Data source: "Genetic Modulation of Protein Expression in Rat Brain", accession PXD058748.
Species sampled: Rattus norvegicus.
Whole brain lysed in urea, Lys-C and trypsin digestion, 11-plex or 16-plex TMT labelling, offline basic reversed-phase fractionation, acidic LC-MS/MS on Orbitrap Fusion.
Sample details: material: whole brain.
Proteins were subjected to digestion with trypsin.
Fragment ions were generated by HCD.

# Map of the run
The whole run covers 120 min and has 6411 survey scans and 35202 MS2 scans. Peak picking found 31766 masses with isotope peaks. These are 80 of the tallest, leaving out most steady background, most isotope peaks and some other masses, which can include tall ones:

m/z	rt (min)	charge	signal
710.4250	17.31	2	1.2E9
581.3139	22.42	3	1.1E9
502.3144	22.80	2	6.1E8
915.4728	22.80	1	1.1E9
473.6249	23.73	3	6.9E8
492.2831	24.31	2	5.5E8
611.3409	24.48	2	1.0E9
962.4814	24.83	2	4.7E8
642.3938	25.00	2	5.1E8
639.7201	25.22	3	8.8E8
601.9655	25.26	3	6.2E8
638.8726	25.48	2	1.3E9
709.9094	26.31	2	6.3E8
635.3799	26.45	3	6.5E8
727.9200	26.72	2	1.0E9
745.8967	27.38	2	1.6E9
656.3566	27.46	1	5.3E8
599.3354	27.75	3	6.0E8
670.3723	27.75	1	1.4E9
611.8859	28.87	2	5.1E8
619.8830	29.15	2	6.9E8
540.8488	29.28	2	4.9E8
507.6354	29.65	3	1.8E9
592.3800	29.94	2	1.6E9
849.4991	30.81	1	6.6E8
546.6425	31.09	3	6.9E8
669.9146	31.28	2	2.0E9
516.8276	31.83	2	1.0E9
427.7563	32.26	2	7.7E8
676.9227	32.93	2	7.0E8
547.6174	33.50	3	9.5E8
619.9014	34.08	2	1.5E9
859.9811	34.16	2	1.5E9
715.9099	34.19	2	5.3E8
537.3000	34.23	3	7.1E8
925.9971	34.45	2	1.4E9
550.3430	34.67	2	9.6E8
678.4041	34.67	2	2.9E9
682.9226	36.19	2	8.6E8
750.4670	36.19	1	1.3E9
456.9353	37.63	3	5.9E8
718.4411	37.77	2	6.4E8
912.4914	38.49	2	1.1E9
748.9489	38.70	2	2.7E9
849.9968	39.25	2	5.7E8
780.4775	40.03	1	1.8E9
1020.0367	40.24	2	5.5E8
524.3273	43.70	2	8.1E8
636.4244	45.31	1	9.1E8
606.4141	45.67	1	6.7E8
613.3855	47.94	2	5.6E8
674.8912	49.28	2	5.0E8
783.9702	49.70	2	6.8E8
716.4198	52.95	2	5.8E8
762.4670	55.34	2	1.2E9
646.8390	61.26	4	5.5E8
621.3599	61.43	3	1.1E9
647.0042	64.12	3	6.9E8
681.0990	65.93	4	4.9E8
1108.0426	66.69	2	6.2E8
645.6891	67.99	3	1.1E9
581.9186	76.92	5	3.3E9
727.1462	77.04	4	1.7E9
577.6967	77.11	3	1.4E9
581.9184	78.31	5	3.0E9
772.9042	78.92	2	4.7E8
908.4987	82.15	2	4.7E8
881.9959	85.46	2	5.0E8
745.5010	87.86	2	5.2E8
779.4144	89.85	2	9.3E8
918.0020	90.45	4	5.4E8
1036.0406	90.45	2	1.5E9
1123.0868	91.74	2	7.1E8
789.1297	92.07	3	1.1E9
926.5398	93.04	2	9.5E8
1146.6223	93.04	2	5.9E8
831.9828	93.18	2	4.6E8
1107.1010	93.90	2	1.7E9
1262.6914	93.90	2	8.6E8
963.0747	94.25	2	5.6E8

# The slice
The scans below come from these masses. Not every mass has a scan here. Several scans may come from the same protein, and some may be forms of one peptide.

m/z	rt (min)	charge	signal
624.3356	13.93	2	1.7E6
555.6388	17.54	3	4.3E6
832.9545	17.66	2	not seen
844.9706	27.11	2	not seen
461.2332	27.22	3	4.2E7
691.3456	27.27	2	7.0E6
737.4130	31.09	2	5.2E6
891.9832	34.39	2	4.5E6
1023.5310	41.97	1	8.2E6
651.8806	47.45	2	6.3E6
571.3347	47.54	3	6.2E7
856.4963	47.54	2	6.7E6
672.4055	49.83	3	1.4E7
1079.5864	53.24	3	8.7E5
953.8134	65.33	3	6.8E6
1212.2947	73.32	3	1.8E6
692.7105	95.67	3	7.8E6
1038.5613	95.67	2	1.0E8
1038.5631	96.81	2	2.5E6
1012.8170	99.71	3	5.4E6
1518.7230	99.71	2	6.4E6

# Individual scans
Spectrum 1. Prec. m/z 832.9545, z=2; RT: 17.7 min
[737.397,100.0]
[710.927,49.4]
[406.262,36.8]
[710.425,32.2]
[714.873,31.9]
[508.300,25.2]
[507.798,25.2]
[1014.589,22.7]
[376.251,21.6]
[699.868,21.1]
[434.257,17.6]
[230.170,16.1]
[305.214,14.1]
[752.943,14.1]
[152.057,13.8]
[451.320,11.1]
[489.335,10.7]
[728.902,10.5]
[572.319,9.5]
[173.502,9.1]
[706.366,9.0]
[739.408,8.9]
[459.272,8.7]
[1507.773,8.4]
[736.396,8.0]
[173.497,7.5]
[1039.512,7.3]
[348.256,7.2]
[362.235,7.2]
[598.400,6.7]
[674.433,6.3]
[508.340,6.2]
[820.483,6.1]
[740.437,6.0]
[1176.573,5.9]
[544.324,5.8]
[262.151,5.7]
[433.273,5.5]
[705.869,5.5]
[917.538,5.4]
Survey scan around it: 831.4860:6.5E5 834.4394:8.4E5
Sequence: [TMTpro]-ALHNADC[Carbamidomethyl]QK[TMTpro]
Estimated confidence: 0.90
Protein: Pleiotrophin (Ptn, P63090)
Fragment ions: tag ion at 305.214, a1 at 348.256, b1 at 376.251, y1 at 451.320, b2 at 489.335, a3 at 598.400, y3 at 739.408, b4 at 740.437, y6 at 1039.512, y7 at 1176.573

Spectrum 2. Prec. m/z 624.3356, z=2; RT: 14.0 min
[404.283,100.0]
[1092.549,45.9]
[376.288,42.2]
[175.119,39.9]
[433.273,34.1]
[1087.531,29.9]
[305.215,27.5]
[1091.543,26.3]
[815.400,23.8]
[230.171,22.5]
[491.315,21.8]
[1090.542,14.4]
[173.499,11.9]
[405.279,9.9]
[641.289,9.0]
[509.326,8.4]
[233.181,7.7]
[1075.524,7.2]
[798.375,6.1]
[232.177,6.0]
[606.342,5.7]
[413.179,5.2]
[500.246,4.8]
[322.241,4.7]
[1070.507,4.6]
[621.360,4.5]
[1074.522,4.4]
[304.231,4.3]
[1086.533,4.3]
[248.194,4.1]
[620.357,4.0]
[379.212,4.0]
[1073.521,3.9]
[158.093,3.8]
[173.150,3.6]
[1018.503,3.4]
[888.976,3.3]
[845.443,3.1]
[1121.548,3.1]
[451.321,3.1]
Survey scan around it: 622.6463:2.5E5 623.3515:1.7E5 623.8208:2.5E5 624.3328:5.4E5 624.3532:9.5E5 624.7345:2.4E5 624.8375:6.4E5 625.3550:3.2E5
Sequence: [TMTpro]-QPSNNLDR
Estimated confidence: 0.90
Protein: Protein kinase C alpha type (Prkca, P05696)
Fragment ions: y1-NH3 at 158.093, y1 at 175.119, tag ion at 305.215, a1 at 405.279, int PSNN at 413.179, b1 at 433.273, y4-NH3 at 500.246, int PSNNLD at 641.289, y7-NH3 at 798.375, y7 at 815.400, b5 at 845.443

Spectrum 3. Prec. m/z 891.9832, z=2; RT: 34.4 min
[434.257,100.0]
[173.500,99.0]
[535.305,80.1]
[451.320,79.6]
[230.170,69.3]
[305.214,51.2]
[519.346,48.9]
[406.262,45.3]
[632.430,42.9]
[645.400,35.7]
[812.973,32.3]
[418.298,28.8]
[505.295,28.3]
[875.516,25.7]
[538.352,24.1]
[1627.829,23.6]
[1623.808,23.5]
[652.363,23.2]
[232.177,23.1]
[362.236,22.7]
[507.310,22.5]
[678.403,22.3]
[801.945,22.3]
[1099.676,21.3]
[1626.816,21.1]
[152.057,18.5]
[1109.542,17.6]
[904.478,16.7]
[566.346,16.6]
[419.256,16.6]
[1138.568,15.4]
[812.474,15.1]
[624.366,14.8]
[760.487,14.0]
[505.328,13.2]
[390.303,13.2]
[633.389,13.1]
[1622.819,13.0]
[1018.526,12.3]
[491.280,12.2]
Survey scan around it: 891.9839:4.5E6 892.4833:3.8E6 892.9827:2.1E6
Sequence: [TMTpro]-EAFLNGSDGHK[TMTpro]
Estimated confidence: 0.99
Protein: Cell adhesion molecule 4 (Cadm4, Q1WIM1)
Fragment ions: tag ion at 305.214, a1 at 406.262, b1 at 434.257, y1 at 451.320, b2 at 505.295, a3 at 624.366, y3 at 645.400, b3 at 652.363, y6 at 904.478, y7 at 1018.526, b8 at 1138.568

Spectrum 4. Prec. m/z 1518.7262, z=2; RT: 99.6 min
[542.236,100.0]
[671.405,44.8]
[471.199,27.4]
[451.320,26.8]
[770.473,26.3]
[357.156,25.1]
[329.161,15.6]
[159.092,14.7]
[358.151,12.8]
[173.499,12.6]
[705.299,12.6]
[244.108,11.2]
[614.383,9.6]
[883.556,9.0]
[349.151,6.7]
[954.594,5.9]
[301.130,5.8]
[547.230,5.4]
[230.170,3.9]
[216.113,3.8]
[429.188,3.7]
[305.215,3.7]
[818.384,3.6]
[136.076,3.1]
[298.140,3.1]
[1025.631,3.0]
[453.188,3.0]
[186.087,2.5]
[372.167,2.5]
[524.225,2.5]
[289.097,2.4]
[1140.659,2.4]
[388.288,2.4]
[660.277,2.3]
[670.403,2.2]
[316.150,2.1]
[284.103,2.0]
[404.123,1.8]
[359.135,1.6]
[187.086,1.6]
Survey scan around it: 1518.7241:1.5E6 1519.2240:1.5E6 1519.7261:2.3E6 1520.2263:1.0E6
Sequence: [Acetyl]-AGWNAYIDSLMADGTC[Carbamidomethyl]QDAAIVGYK[TMTpro]
Estimated confidence: 0.99
Protein: Profilin-1 (Pfn1, P62963)
Fragment ions: Y immonium at 136.076, W immonium at 159.092, int NA at 186.087, int GW-CO at 216.113, int GW at 244.108, int C[Carbamidomethyl]Q at 289.097, int IDS-H2O at 298.140, int WN at 301.130, tag ion at 305.215, int IDS at 316.150, a3 at 329.161, int NAY at 349.151, b3 at 357.156, int GWN at 358.151, int WNA at 372.167, int C[Carbamidomethyl]QD at 404.123, int GWNA at 429.188, y1 at 451.320, b4-H2O at 453.188, b4 at 471.199, b5-H2O at 524.225, b5 at 542.236, y2 at 614.383, y3 at 671.405, b6 at 705.299, y4 at 770.473, b7 at 818.384, y5 at 883.556, y6 at 954.594, y7 at 1025.631, y8 at 1140.659

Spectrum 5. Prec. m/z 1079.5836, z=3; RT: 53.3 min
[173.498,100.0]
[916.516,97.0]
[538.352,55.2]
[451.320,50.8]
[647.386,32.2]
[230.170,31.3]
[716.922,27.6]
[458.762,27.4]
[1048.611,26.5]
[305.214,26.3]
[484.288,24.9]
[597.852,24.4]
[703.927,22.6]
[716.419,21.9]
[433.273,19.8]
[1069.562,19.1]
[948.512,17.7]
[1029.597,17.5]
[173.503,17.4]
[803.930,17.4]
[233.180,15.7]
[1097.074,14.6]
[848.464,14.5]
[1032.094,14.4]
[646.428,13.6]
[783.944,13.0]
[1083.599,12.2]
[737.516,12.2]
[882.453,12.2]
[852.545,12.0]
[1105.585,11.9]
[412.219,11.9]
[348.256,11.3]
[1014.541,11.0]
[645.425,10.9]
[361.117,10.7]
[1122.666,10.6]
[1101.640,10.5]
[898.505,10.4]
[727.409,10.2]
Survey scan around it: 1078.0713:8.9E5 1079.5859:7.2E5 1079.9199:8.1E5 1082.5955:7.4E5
Sequence: [TMTpro]-K[TMTpro]DDGGIVIC[Carbamidomethyl]EAQNQALPSGHSK[TMTpro]
Estimated confidence: 0.99
Protein: Cell adhesion molecule 4 (Cadm4, Q1WIM1)
Fragment ions: tag ion at 305.214, int C[Carbamidomethyl]EA at 361.117, y1 at 451.320, y6++ at 458.762, b3++ at 484.288, y2 at 538.352, b6++ at 597.852, b7++ at 647.386, b8++ at 703.927, b1 at 737.516, b9++ at 783.944, b10++ at 848.464, b2 at 852.545, y6-H2O at 898.505, y6 at 916.516, y7 at 1029.597, y17-H2O++ at 1069.562

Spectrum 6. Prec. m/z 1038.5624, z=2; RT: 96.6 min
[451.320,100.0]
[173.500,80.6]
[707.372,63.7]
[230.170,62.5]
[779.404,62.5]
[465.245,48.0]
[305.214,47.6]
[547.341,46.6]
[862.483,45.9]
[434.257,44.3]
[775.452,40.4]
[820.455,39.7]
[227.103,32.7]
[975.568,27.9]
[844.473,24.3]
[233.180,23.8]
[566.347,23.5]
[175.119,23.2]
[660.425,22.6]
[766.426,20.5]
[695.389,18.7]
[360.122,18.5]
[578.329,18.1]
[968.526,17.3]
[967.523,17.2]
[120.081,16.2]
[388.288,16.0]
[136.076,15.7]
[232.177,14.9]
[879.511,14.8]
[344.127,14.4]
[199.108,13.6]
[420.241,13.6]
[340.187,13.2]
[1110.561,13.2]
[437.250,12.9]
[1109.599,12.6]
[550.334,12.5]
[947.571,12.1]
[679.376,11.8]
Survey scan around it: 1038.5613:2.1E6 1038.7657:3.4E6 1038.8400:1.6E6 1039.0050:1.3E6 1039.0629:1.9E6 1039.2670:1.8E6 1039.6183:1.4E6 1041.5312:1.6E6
Sequence: [TMTpro]-C[Carbamidomethyl]LELFTELAEDK[TMTpro]
Estimated confidence: 0.99
Protein: Heat shock protein HSP 90-alpha (Hsp90aa1, P82995)
Fragment ions: F immonium at 120.081, tag ion at 305.214, a1 at 437.250, y1 at 451.320, b1 at 465.245, a2 at 550.334, y2 at 566.347, b2 at 578.329, a3 at 679.376, y3 at 695.389, b3 at 707.372, y4 at 766.426, b4 at 820.455, y5-NH3 at 862.483, y5 at 879.511, b5 at 967.523, b5 13C at 968.526, y7 at 1109.599

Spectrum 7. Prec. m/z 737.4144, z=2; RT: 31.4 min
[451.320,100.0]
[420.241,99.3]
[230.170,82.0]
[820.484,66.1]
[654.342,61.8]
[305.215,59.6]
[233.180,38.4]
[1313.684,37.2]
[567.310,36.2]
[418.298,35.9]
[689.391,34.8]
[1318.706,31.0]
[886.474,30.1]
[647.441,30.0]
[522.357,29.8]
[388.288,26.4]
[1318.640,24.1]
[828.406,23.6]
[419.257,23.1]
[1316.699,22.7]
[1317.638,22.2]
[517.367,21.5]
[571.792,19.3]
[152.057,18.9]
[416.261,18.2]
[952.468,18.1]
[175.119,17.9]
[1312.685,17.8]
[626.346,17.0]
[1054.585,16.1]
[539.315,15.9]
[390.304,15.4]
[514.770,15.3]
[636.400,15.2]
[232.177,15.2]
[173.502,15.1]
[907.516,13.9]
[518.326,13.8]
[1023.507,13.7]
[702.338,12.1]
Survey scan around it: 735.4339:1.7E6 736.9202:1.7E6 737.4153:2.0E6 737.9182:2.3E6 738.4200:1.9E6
Sequence: [TMTpro]-DFSPSNAK[TMTpro]
Estimated confidence: 0.99
Protein: Neurosecretory protein VGF (Vgf, P20156)
Fragment ions: tag ion at 305.215, b1 at 420.241, y1 at 451.320, y2 at 522.357, a2 at 539.315, b2 at 567.310, a3 at 626.346, y3 at 636.400, b3 at 654.342, y5 at 820.484, y6 at 907.516, b6 at 952.468, b7 at 1023.507, y7 at 1054.585

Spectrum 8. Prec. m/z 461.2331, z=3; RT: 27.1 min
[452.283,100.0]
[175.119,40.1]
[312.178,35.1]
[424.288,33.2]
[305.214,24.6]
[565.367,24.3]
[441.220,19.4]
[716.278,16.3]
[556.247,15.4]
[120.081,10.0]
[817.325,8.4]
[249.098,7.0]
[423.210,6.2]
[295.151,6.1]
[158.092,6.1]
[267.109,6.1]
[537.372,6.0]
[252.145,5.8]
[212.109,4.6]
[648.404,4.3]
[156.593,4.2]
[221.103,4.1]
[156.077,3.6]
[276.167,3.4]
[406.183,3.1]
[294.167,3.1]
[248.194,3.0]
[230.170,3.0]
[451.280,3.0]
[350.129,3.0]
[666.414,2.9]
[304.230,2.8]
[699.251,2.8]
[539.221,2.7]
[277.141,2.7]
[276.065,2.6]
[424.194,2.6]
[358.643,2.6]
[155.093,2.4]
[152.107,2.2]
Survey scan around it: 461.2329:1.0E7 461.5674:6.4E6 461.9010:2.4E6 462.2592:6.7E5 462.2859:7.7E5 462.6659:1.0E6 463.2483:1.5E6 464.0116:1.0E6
Sequence: [TMTpro]-FLTC[Carbamidomethyl]DEHR
Estimated confidence: 0.99
Protein: Inositol 1,4,5-trisphosphate-gated calcium channel ITPR1 (Itpr1, P29994)
Fragment ions: F immonium at 120.081, y2++ at 156.593, y1-NH3 at 158.092, y1 at 175.119, y3-H2O++ at 212.109, int EH-H2O at 249.098, int EH at 267.109, int C[Carbamidomethyl]D at 276.065, y2-H2O at 294.167, y2-NH3 at 295.151, tag ion at 305.214, y2 at 312.178, y5-NH3++ at 350.129, y5++ at 358.643, y3-H2O at 423.210, y3-NH3 at 424.194, a1 at 424.288, y3 at 441.220, b1 at 452.283, a2 at 537.372, y4-NH3 at 539.221, y4 at 556.247, b2 at 565.367, b3-H2O at 648.404, b3 at 666.414, y5-NH3 at 699.251, y5 at 716.278, y6 at 817.325

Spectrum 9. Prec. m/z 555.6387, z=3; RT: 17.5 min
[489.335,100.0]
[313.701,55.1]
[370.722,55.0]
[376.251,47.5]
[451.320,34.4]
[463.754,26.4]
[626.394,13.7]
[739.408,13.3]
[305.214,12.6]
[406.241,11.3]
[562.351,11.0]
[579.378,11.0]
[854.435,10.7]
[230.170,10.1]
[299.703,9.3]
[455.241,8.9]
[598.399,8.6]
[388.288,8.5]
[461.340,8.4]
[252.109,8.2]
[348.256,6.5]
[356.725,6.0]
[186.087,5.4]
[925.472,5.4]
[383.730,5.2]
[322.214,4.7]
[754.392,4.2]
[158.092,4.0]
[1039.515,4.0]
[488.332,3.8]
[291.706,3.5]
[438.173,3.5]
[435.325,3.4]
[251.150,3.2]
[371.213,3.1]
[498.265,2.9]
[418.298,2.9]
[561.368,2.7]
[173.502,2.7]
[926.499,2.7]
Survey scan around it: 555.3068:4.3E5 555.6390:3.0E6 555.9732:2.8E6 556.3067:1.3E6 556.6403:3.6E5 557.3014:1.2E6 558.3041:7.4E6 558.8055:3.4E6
Same neutral mass as scan 1, at another charge and at about the same time. Recurring here: that scan's b1, b2, y1, y3 and y6.
Sequence: [TMTpro]-ALHNADC[Carbamidomethyl]QK[TMTpro]
Estimated confidence: 0.99
Protein: Pleiotrophin (Ptn, P63090)
Fragment ions: int NA-CO at 158.092, int NA at 186.087, int LH at 251.150, int HN at 252.109, tag ion at 305.214, b3++ at 313.701, a1 at 348.256, b4++ at 370.722, b1 at 376.251, b5++ at 406.241, int HNAD at 438.173, y1 at 451.320, b6-NH3++ at 455.241, a2 at 461.340, b6++ at 463.754, b2 at 489.335, y2-H2O at 561.368, y2-NH3 at 562.351, y2 at 579.378, a3 at 598.399, b3 at 626.394, y3 at 739.408, y4 at 854.435, y5 at 925.472, b6 at 926.499, y6 at 1039.515

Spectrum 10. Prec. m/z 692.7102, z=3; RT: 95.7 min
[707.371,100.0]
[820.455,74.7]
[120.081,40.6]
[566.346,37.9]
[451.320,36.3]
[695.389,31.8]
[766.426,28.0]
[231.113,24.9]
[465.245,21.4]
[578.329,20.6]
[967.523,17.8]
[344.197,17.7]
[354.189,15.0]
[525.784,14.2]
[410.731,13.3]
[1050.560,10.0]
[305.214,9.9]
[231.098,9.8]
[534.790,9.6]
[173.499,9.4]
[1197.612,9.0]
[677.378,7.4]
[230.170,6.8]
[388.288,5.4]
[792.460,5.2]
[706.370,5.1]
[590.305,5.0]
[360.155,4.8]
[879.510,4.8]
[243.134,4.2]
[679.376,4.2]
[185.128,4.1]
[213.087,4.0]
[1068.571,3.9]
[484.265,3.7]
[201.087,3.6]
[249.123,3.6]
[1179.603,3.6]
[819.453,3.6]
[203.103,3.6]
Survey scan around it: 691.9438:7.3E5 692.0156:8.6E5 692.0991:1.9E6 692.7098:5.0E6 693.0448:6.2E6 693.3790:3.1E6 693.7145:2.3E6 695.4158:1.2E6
Same neutral mass as scan 6, in a different charge state. Shared peaks include that scan's b3, b4, b5, y1, y2, y3, y4 and y5.
Sequence: [TMTpro]-C[Carbamidomethyl]LELFTELAEDK[TMTpro]
Estimated confidence: 0.99
Protein: Heat shock protein HSP 90-alpha (Hsp90aa1, P82995)
Fragment ions: F immonium at 120.081, int LA at 185.128, int AE at 201.087, int TE-CO at 203.103, int TE-H2O at 213.087, int TE at 231.098, int FT-H2O at 231.113, int LE at 243.134, int FT at 249.123, tag ion at 305.214, y1 at 451.320, b1 at 465.245, y2 at 566.346, b2 at 578.329, y3-H2O at 677.378, a3 at 679.376, y3 at 695.389, b3 at 707.371, y4 at 766.426, a4 at 792.460, b4 at 820.455, y5 at 879.510, b5 at 967.523, b6-H2O at 1050.560, b6 at 1068.571, b7-H2O at 1179.603, b7 at 1197.612

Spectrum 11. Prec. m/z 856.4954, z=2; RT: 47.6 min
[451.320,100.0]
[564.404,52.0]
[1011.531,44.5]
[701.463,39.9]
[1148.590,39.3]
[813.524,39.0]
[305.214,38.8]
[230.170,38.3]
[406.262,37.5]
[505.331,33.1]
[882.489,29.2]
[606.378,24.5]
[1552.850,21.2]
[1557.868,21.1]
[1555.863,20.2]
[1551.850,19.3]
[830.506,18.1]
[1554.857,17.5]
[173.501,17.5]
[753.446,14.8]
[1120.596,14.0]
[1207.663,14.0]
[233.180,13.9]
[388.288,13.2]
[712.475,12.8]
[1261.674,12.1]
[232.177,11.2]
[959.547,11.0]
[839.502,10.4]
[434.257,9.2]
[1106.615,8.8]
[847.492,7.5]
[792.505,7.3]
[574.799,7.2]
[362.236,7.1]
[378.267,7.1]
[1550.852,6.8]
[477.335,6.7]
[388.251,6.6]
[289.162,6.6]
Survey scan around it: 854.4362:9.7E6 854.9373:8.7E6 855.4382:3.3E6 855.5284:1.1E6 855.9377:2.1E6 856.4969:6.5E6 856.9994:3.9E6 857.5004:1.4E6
Sequence: [TMTpro]-TVTFEEHIK[TMTpro]
Estimated confidence: 0.99
Protein: Inositol 1,4,5-trisphosphate-gated calcium channel ITPR1 (Itpr1, P29994)
Fragment ions: tag ion at 305.214, a1 at 378.267, b1 at 406.262, y1 at 451.320, a2 at 477.335, b2 at 505.331, y2 at 564.404, b7++ at 574.799, b3 at 606.378, y3 at 701.463, b4 at 753.446, y4 at 830.506, precursor-H2O++ at 847.492, b5 at 882.489, y5 at 959.547, b6 at 1011.531, y6 at 1106.615, a7 at 1120.596, b7 at 1148.590, y7 at 1207.663, b8 at 1261.674

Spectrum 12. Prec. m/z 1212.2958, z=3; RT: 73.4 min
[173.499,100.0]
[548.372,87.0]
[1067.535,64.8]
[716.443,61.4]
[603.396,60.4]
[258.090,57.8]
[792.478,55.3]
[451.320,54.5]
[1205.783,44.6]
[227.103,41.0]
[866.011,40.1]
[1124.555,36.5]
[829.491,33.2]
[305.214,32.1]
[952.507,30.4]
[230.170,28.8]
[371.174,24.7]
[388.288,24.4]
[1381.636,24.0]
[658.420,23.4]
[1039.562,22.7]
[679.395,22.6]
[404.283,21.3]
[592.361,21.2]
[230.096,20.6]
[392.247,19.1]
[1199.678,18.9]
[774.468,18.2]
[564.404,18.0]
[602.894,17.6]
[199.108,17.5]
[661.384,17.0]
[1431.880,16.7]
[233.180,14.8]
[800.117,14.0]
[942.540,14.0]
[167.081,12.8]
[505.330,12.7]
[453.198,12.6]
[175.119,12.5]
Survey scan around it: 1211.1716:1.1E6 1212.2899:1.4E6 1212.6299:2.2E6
Sequence: [TMTpro]-SLSSLC[Carbamidomethyl]DGPC[Carbamidomethyl]PC[Carbamidomethyl]LPEPEPEPQK[TMTpro]PK[TMTpro]
Estimated confidence: 0.99
Protein: Testican-1 (Spock1, A0A8I6A6U2)
Fragment ions: int PE-CO at 199.108, int PE at 227.103, int PC[Carbamidomethyl]-CO at 230.096, int PC[Carbamidomethyl] at 258.090, tag ion at 305.214, int PC[Carbamidomethyl]L at 371.174, b1 at 392.247, y1 at 451.320, int PEPE at 453.198, b2 at 505.330, y2 at 548.372, b3 at 592.361, y5++ at 603.396, int PQK[TMTpro] at 658.420, b4-H2O at 661.384, b4 at 679.395, y7++ at 716.443, b5-H2O at 774.468, b5 at 792.478, y9++ at 829.491, y11++ at 942.540, b6 at 952.507, b7 at 1067.535, b8 at 1124.555, y5 at 1205.783, b10 at 1381.636, y7 at 1431.880

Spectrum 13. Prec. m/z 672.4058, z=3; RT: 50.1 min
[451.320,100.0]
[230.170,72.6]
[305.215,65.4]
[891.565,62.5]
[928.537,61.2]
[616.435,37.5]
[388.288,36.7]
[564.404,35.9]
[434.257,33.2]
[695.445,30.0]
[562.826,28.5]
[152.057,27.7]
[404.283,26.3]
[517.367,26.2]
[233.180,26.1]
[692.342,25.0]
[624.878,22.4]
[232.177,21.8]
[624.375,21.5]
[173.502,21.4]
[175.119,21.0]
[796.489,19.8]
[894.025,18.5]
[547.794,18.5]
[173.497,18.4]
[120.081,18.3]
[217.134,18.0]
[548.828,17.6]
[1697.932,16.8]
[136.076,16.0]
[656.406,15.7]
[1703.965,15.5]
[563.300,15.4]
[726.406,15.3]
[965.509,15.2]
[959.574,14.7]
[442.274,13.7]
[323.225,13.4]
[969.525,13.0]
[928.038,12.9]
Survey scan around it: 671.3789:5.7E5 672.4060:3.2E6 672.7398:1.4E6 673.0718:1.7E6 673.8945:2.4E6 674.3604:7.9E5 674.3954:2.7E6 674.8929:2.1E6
Sequence: [TMTpro]-EEEK[TMTpro]PVMLK[TMTpro]
Estimated confidence: 0.99
Protein: Inositol 1,4,5-trisphosphate-gated calcium channel ITPR1 (Itpr1, P29994)
Fragment ions: tag ion at 305.215, b1 at 434.257, y1 at 451.320, b4++ at 562.826, b2 at 563.300, y2 at 564.404, b3 at 692.342, y3 at 695.445, b7++ at 726.406, y5 at 891.565

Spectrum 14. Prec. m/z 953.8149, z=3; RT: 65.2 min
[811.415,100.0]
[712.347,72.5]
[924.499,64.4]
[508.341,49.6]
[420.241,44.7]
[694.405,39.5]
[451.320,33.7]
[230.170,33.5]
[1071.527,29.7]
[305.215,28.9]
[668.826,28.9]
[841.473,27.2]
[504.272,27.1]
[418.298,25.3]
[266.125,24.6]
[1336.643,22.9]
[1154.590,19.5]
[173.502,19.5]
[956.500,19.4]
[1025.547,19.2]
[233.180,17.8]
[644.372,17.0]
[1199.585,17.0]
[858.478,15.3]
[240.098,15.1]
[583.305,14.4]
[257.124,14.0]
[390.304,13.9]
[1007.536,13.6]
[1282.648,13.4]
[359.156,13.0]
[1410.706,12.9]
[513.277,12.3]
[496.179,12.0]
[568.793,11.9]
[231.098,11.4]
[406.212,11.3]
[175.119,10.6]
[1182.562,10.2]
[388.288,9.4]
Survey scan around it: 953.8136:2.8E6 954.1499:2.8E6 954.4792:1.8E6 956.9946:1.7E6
Sequence: [TMTpro]-DYEVITEQQIHQDDFGEGK[TMTpro]
Estimated confidence: 0.99
Protein: Elongator complex protein 1 (Elp1, Q8VHU4)
Fragment ions: int TE at 231.098, int QQ at 257.124, int HQ at 266.125, tag ion at 305.215, int TEQ at 359.156, b1 at 420.241, y1 at 451.320, int HQDD at 496.179, y2 at 508.341, b2 at 583.305, y9++ at 668.826, y4 at 694.405, b3 at 712.347, b4 at 811.415, y5 at 841.473, b5 at 924.499, y6 at 956.500, b6-H2O at 1007.536, b6 at 1025.547, y7 at 1071.527, b7 at 1154.590, y8-NH3 at 1182.562, y8 at 1199.585, b8 at 1282.648, y9 at 1336.643, b9 at 1410.706

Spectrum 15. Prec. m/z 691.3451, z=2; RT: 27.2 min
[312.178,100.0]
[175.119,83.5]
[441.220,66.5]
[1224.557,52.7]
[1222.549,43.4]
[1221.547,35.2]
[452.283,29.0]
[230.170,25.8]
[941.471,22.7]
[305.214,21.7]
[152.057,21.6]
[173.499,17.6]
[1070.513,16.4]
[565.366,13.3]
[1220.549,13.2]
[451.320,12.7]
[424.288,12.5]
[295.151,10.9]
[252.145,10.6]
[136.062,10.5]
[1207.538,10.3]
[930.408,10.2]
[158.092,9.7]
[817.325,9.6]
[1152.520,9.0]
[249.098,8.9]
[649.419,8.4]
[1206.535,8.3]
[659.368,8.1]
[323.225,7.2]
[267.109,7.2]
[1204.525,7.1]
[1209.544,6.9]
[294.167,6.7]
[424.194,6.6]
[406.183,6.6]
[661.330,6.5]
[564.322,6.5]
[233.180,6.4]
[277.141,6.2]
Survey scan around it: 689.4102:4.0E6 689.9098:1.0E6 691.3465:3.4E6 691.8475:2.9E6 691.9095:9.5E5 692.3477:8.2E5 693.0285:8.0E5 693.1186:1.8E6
Same neutral mass as scan 8, at another charge and at about the same time. Shared peaks include scan 8's b1, b2, y1, y2, y3 and y6.
Sequence: [TMTpro]-FLTC[Carbamidomethyl]DEHR
Estimated confidence: 0.99
Protein: Inositol 1,4,5-trisphosphate-gated calcium channel ITPR1 (Itpr1, P29994)
Fragment ions: y1-NH3 at 158.092, y1 at 175.119, int EH-H2O at 249.098, int EH at 267.109, y2-H2O at 294.167, y2-NH3 at 295.151, tag ion at 305.214, y2 at 312.178, y3-NH3 at 424.194, a1 at 424.288, y3 at 441.220, b1 at 452.283, b2 at 565.366, y6 at 817.325, y7 at 930.408, b5 at 941.471, b6 at 1070.513

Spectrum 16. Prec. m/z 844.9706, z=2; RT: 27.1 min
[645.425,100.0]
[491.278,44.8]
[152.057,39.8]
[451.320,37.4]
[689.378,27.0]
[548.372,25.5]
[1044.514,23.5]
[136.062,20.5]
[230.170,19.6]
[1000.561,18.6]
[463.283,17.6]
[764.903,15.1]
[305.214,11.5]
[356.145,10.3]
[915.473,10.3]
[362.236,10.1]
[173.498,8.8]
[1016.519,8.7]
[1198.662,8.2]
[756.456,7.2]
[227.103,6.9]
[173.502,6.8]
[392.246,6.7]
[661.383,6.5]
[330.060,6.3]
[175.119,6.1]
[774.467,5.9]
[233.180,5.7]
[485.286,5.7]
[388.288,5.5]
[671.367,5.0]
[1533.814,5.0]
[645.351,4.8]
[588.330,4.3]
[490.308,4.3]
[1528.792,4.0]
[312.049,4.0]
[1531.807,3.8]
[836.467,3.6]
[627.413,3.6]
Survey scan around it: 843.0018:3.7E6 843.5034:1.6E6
Sequence: [TMTpro]-GEPTPEEPPK[TMTpro]
Estimated confidence: 0.99
Protein: Tumor necrosis factor alpha-induced protein 3 (Tnfaip3, M0R7V5)
Fragment ions: int EP at 227.103, tag ion at 305.214, int PEE at 356.145, b1 at 362.236, y1 at 451.320, a2 at 463.283, b2 at 491.278, y2 at 548.372, b3 at 588.330, y3-H2O at 627.413, y3 at 645.425, a4 at 661.383, b4-H2O at 671.367, b4 at 689.378, y4-H2O at 756.456, y4 at 774.467, b6 at 915.473, y6 at 1000.561, a7 at 1016.519, b7 at 1044.514, y8 at 1198.662

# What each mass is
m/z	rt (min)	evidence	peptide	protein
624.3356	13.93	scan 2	[TMTpro]-QPSNNLDR	Prkca
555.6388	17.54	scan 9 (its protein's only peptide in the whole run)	[TMTpro]-ALHNADC[Carbamidomethyl]QK[TMTpro]	Ptn (rests on one peptide)
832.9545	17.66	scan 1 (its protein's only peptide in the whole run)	[TMTpro]-ALHNADC[Carbamidomethyl]QK[TMTpro]	Ptn (rests on one peptide)
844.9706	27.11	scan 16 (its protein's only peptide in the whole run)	[TMTpro]-GEPTPEEPPK[TMTpro]	Tnfaip3 (rests on one peptide)
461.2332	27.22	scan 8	[TMTpro]-FLTC[Carbamidomethyl]DEHR	Itpr1
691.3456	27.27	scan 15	[TMTpro]-FLTC[Carbamidomethyl]DEHR	Itpr1
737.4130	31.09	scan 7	[TMTpro]-DFSPSNAK[TMTpro]	Vgf
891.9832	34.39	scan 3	[TMTpro]-EAFLNGSDGHK[TMTpro]	Cadm4
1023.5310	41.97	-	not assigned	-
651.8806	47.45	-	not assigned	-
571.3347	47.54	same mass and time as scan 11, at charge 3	[TMTpro]-TVTFEEHIK[TMTpro]	Itpr1
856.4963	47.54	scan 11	[TMTpro]-TVTFEEHIK[TMTpro]	Itpr1
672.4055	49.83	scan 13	[TMTpro]-EEEK[TMTpro]PVMLK[TMTpro]	Itpr1
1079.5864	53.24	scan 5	[TMTpro]-K[TMTpro]DDGGIVIC[Carbamidomethyl]EAQNQALPSGHSK[TMTpro]	Cadm4
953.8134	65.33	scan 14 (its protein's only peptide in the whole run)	[TMTpro]-DYEVITEQQIHQDDFGEGK[TMTpro]	Elp1 (rests on one peptide)
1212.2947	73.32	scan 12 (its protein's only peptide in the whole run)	[TMTpro]-SLSSLC[Carbamidomethyl]DGPC[Carbamidomethyl]PC[Carbamidomethyl]LPEPEPEPQK[TMTpro]PK[TMTpro]	Spock1 (rests on one peptide)
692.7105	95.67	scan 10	[TMTpro]-C[Carbamidomethyl]LELFTELAEDK[TMTpro]	Hsp90aa1
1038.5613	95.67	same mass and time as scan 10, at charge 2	[TMTpro]-C[Carbamidomethyl]LELFTELAEDK[TMTpro]	Hsp90aa1
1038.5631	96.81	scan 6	[TMTpro]-C[Carbamidomethyl]LELFTELAEDK[TMTpro]	Hsp90aa1
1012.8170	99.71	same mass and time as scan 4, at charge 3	[Acetyl]-AGWNAYIDSLMADGTC[Carbamidomethyl]QDAAIVGYK[TMTpro]	Pfn1
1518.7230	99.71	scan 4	[Acetyl]-AGWNAYIDSLMADGTC[Carbamidomethyl]QDAAIVGYK[TMTpro]	Pfn1

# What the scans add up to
- Scans 3 and 5: 2 peptides of Cell adhesion molecule 4 (Cadm4, Q1WIM1). These scans cover residues 191-212 and 371-381 of its 388 residues.
- Scans 8, 11, 13 and 15: 3 peptides of Inositol 1,4,5-trisphosphate-gated calcium channel ITPR1 (Itpr1, P29994). These scans cover residues 250-257, 409-417 and 2625-2633 of its 2750 residues.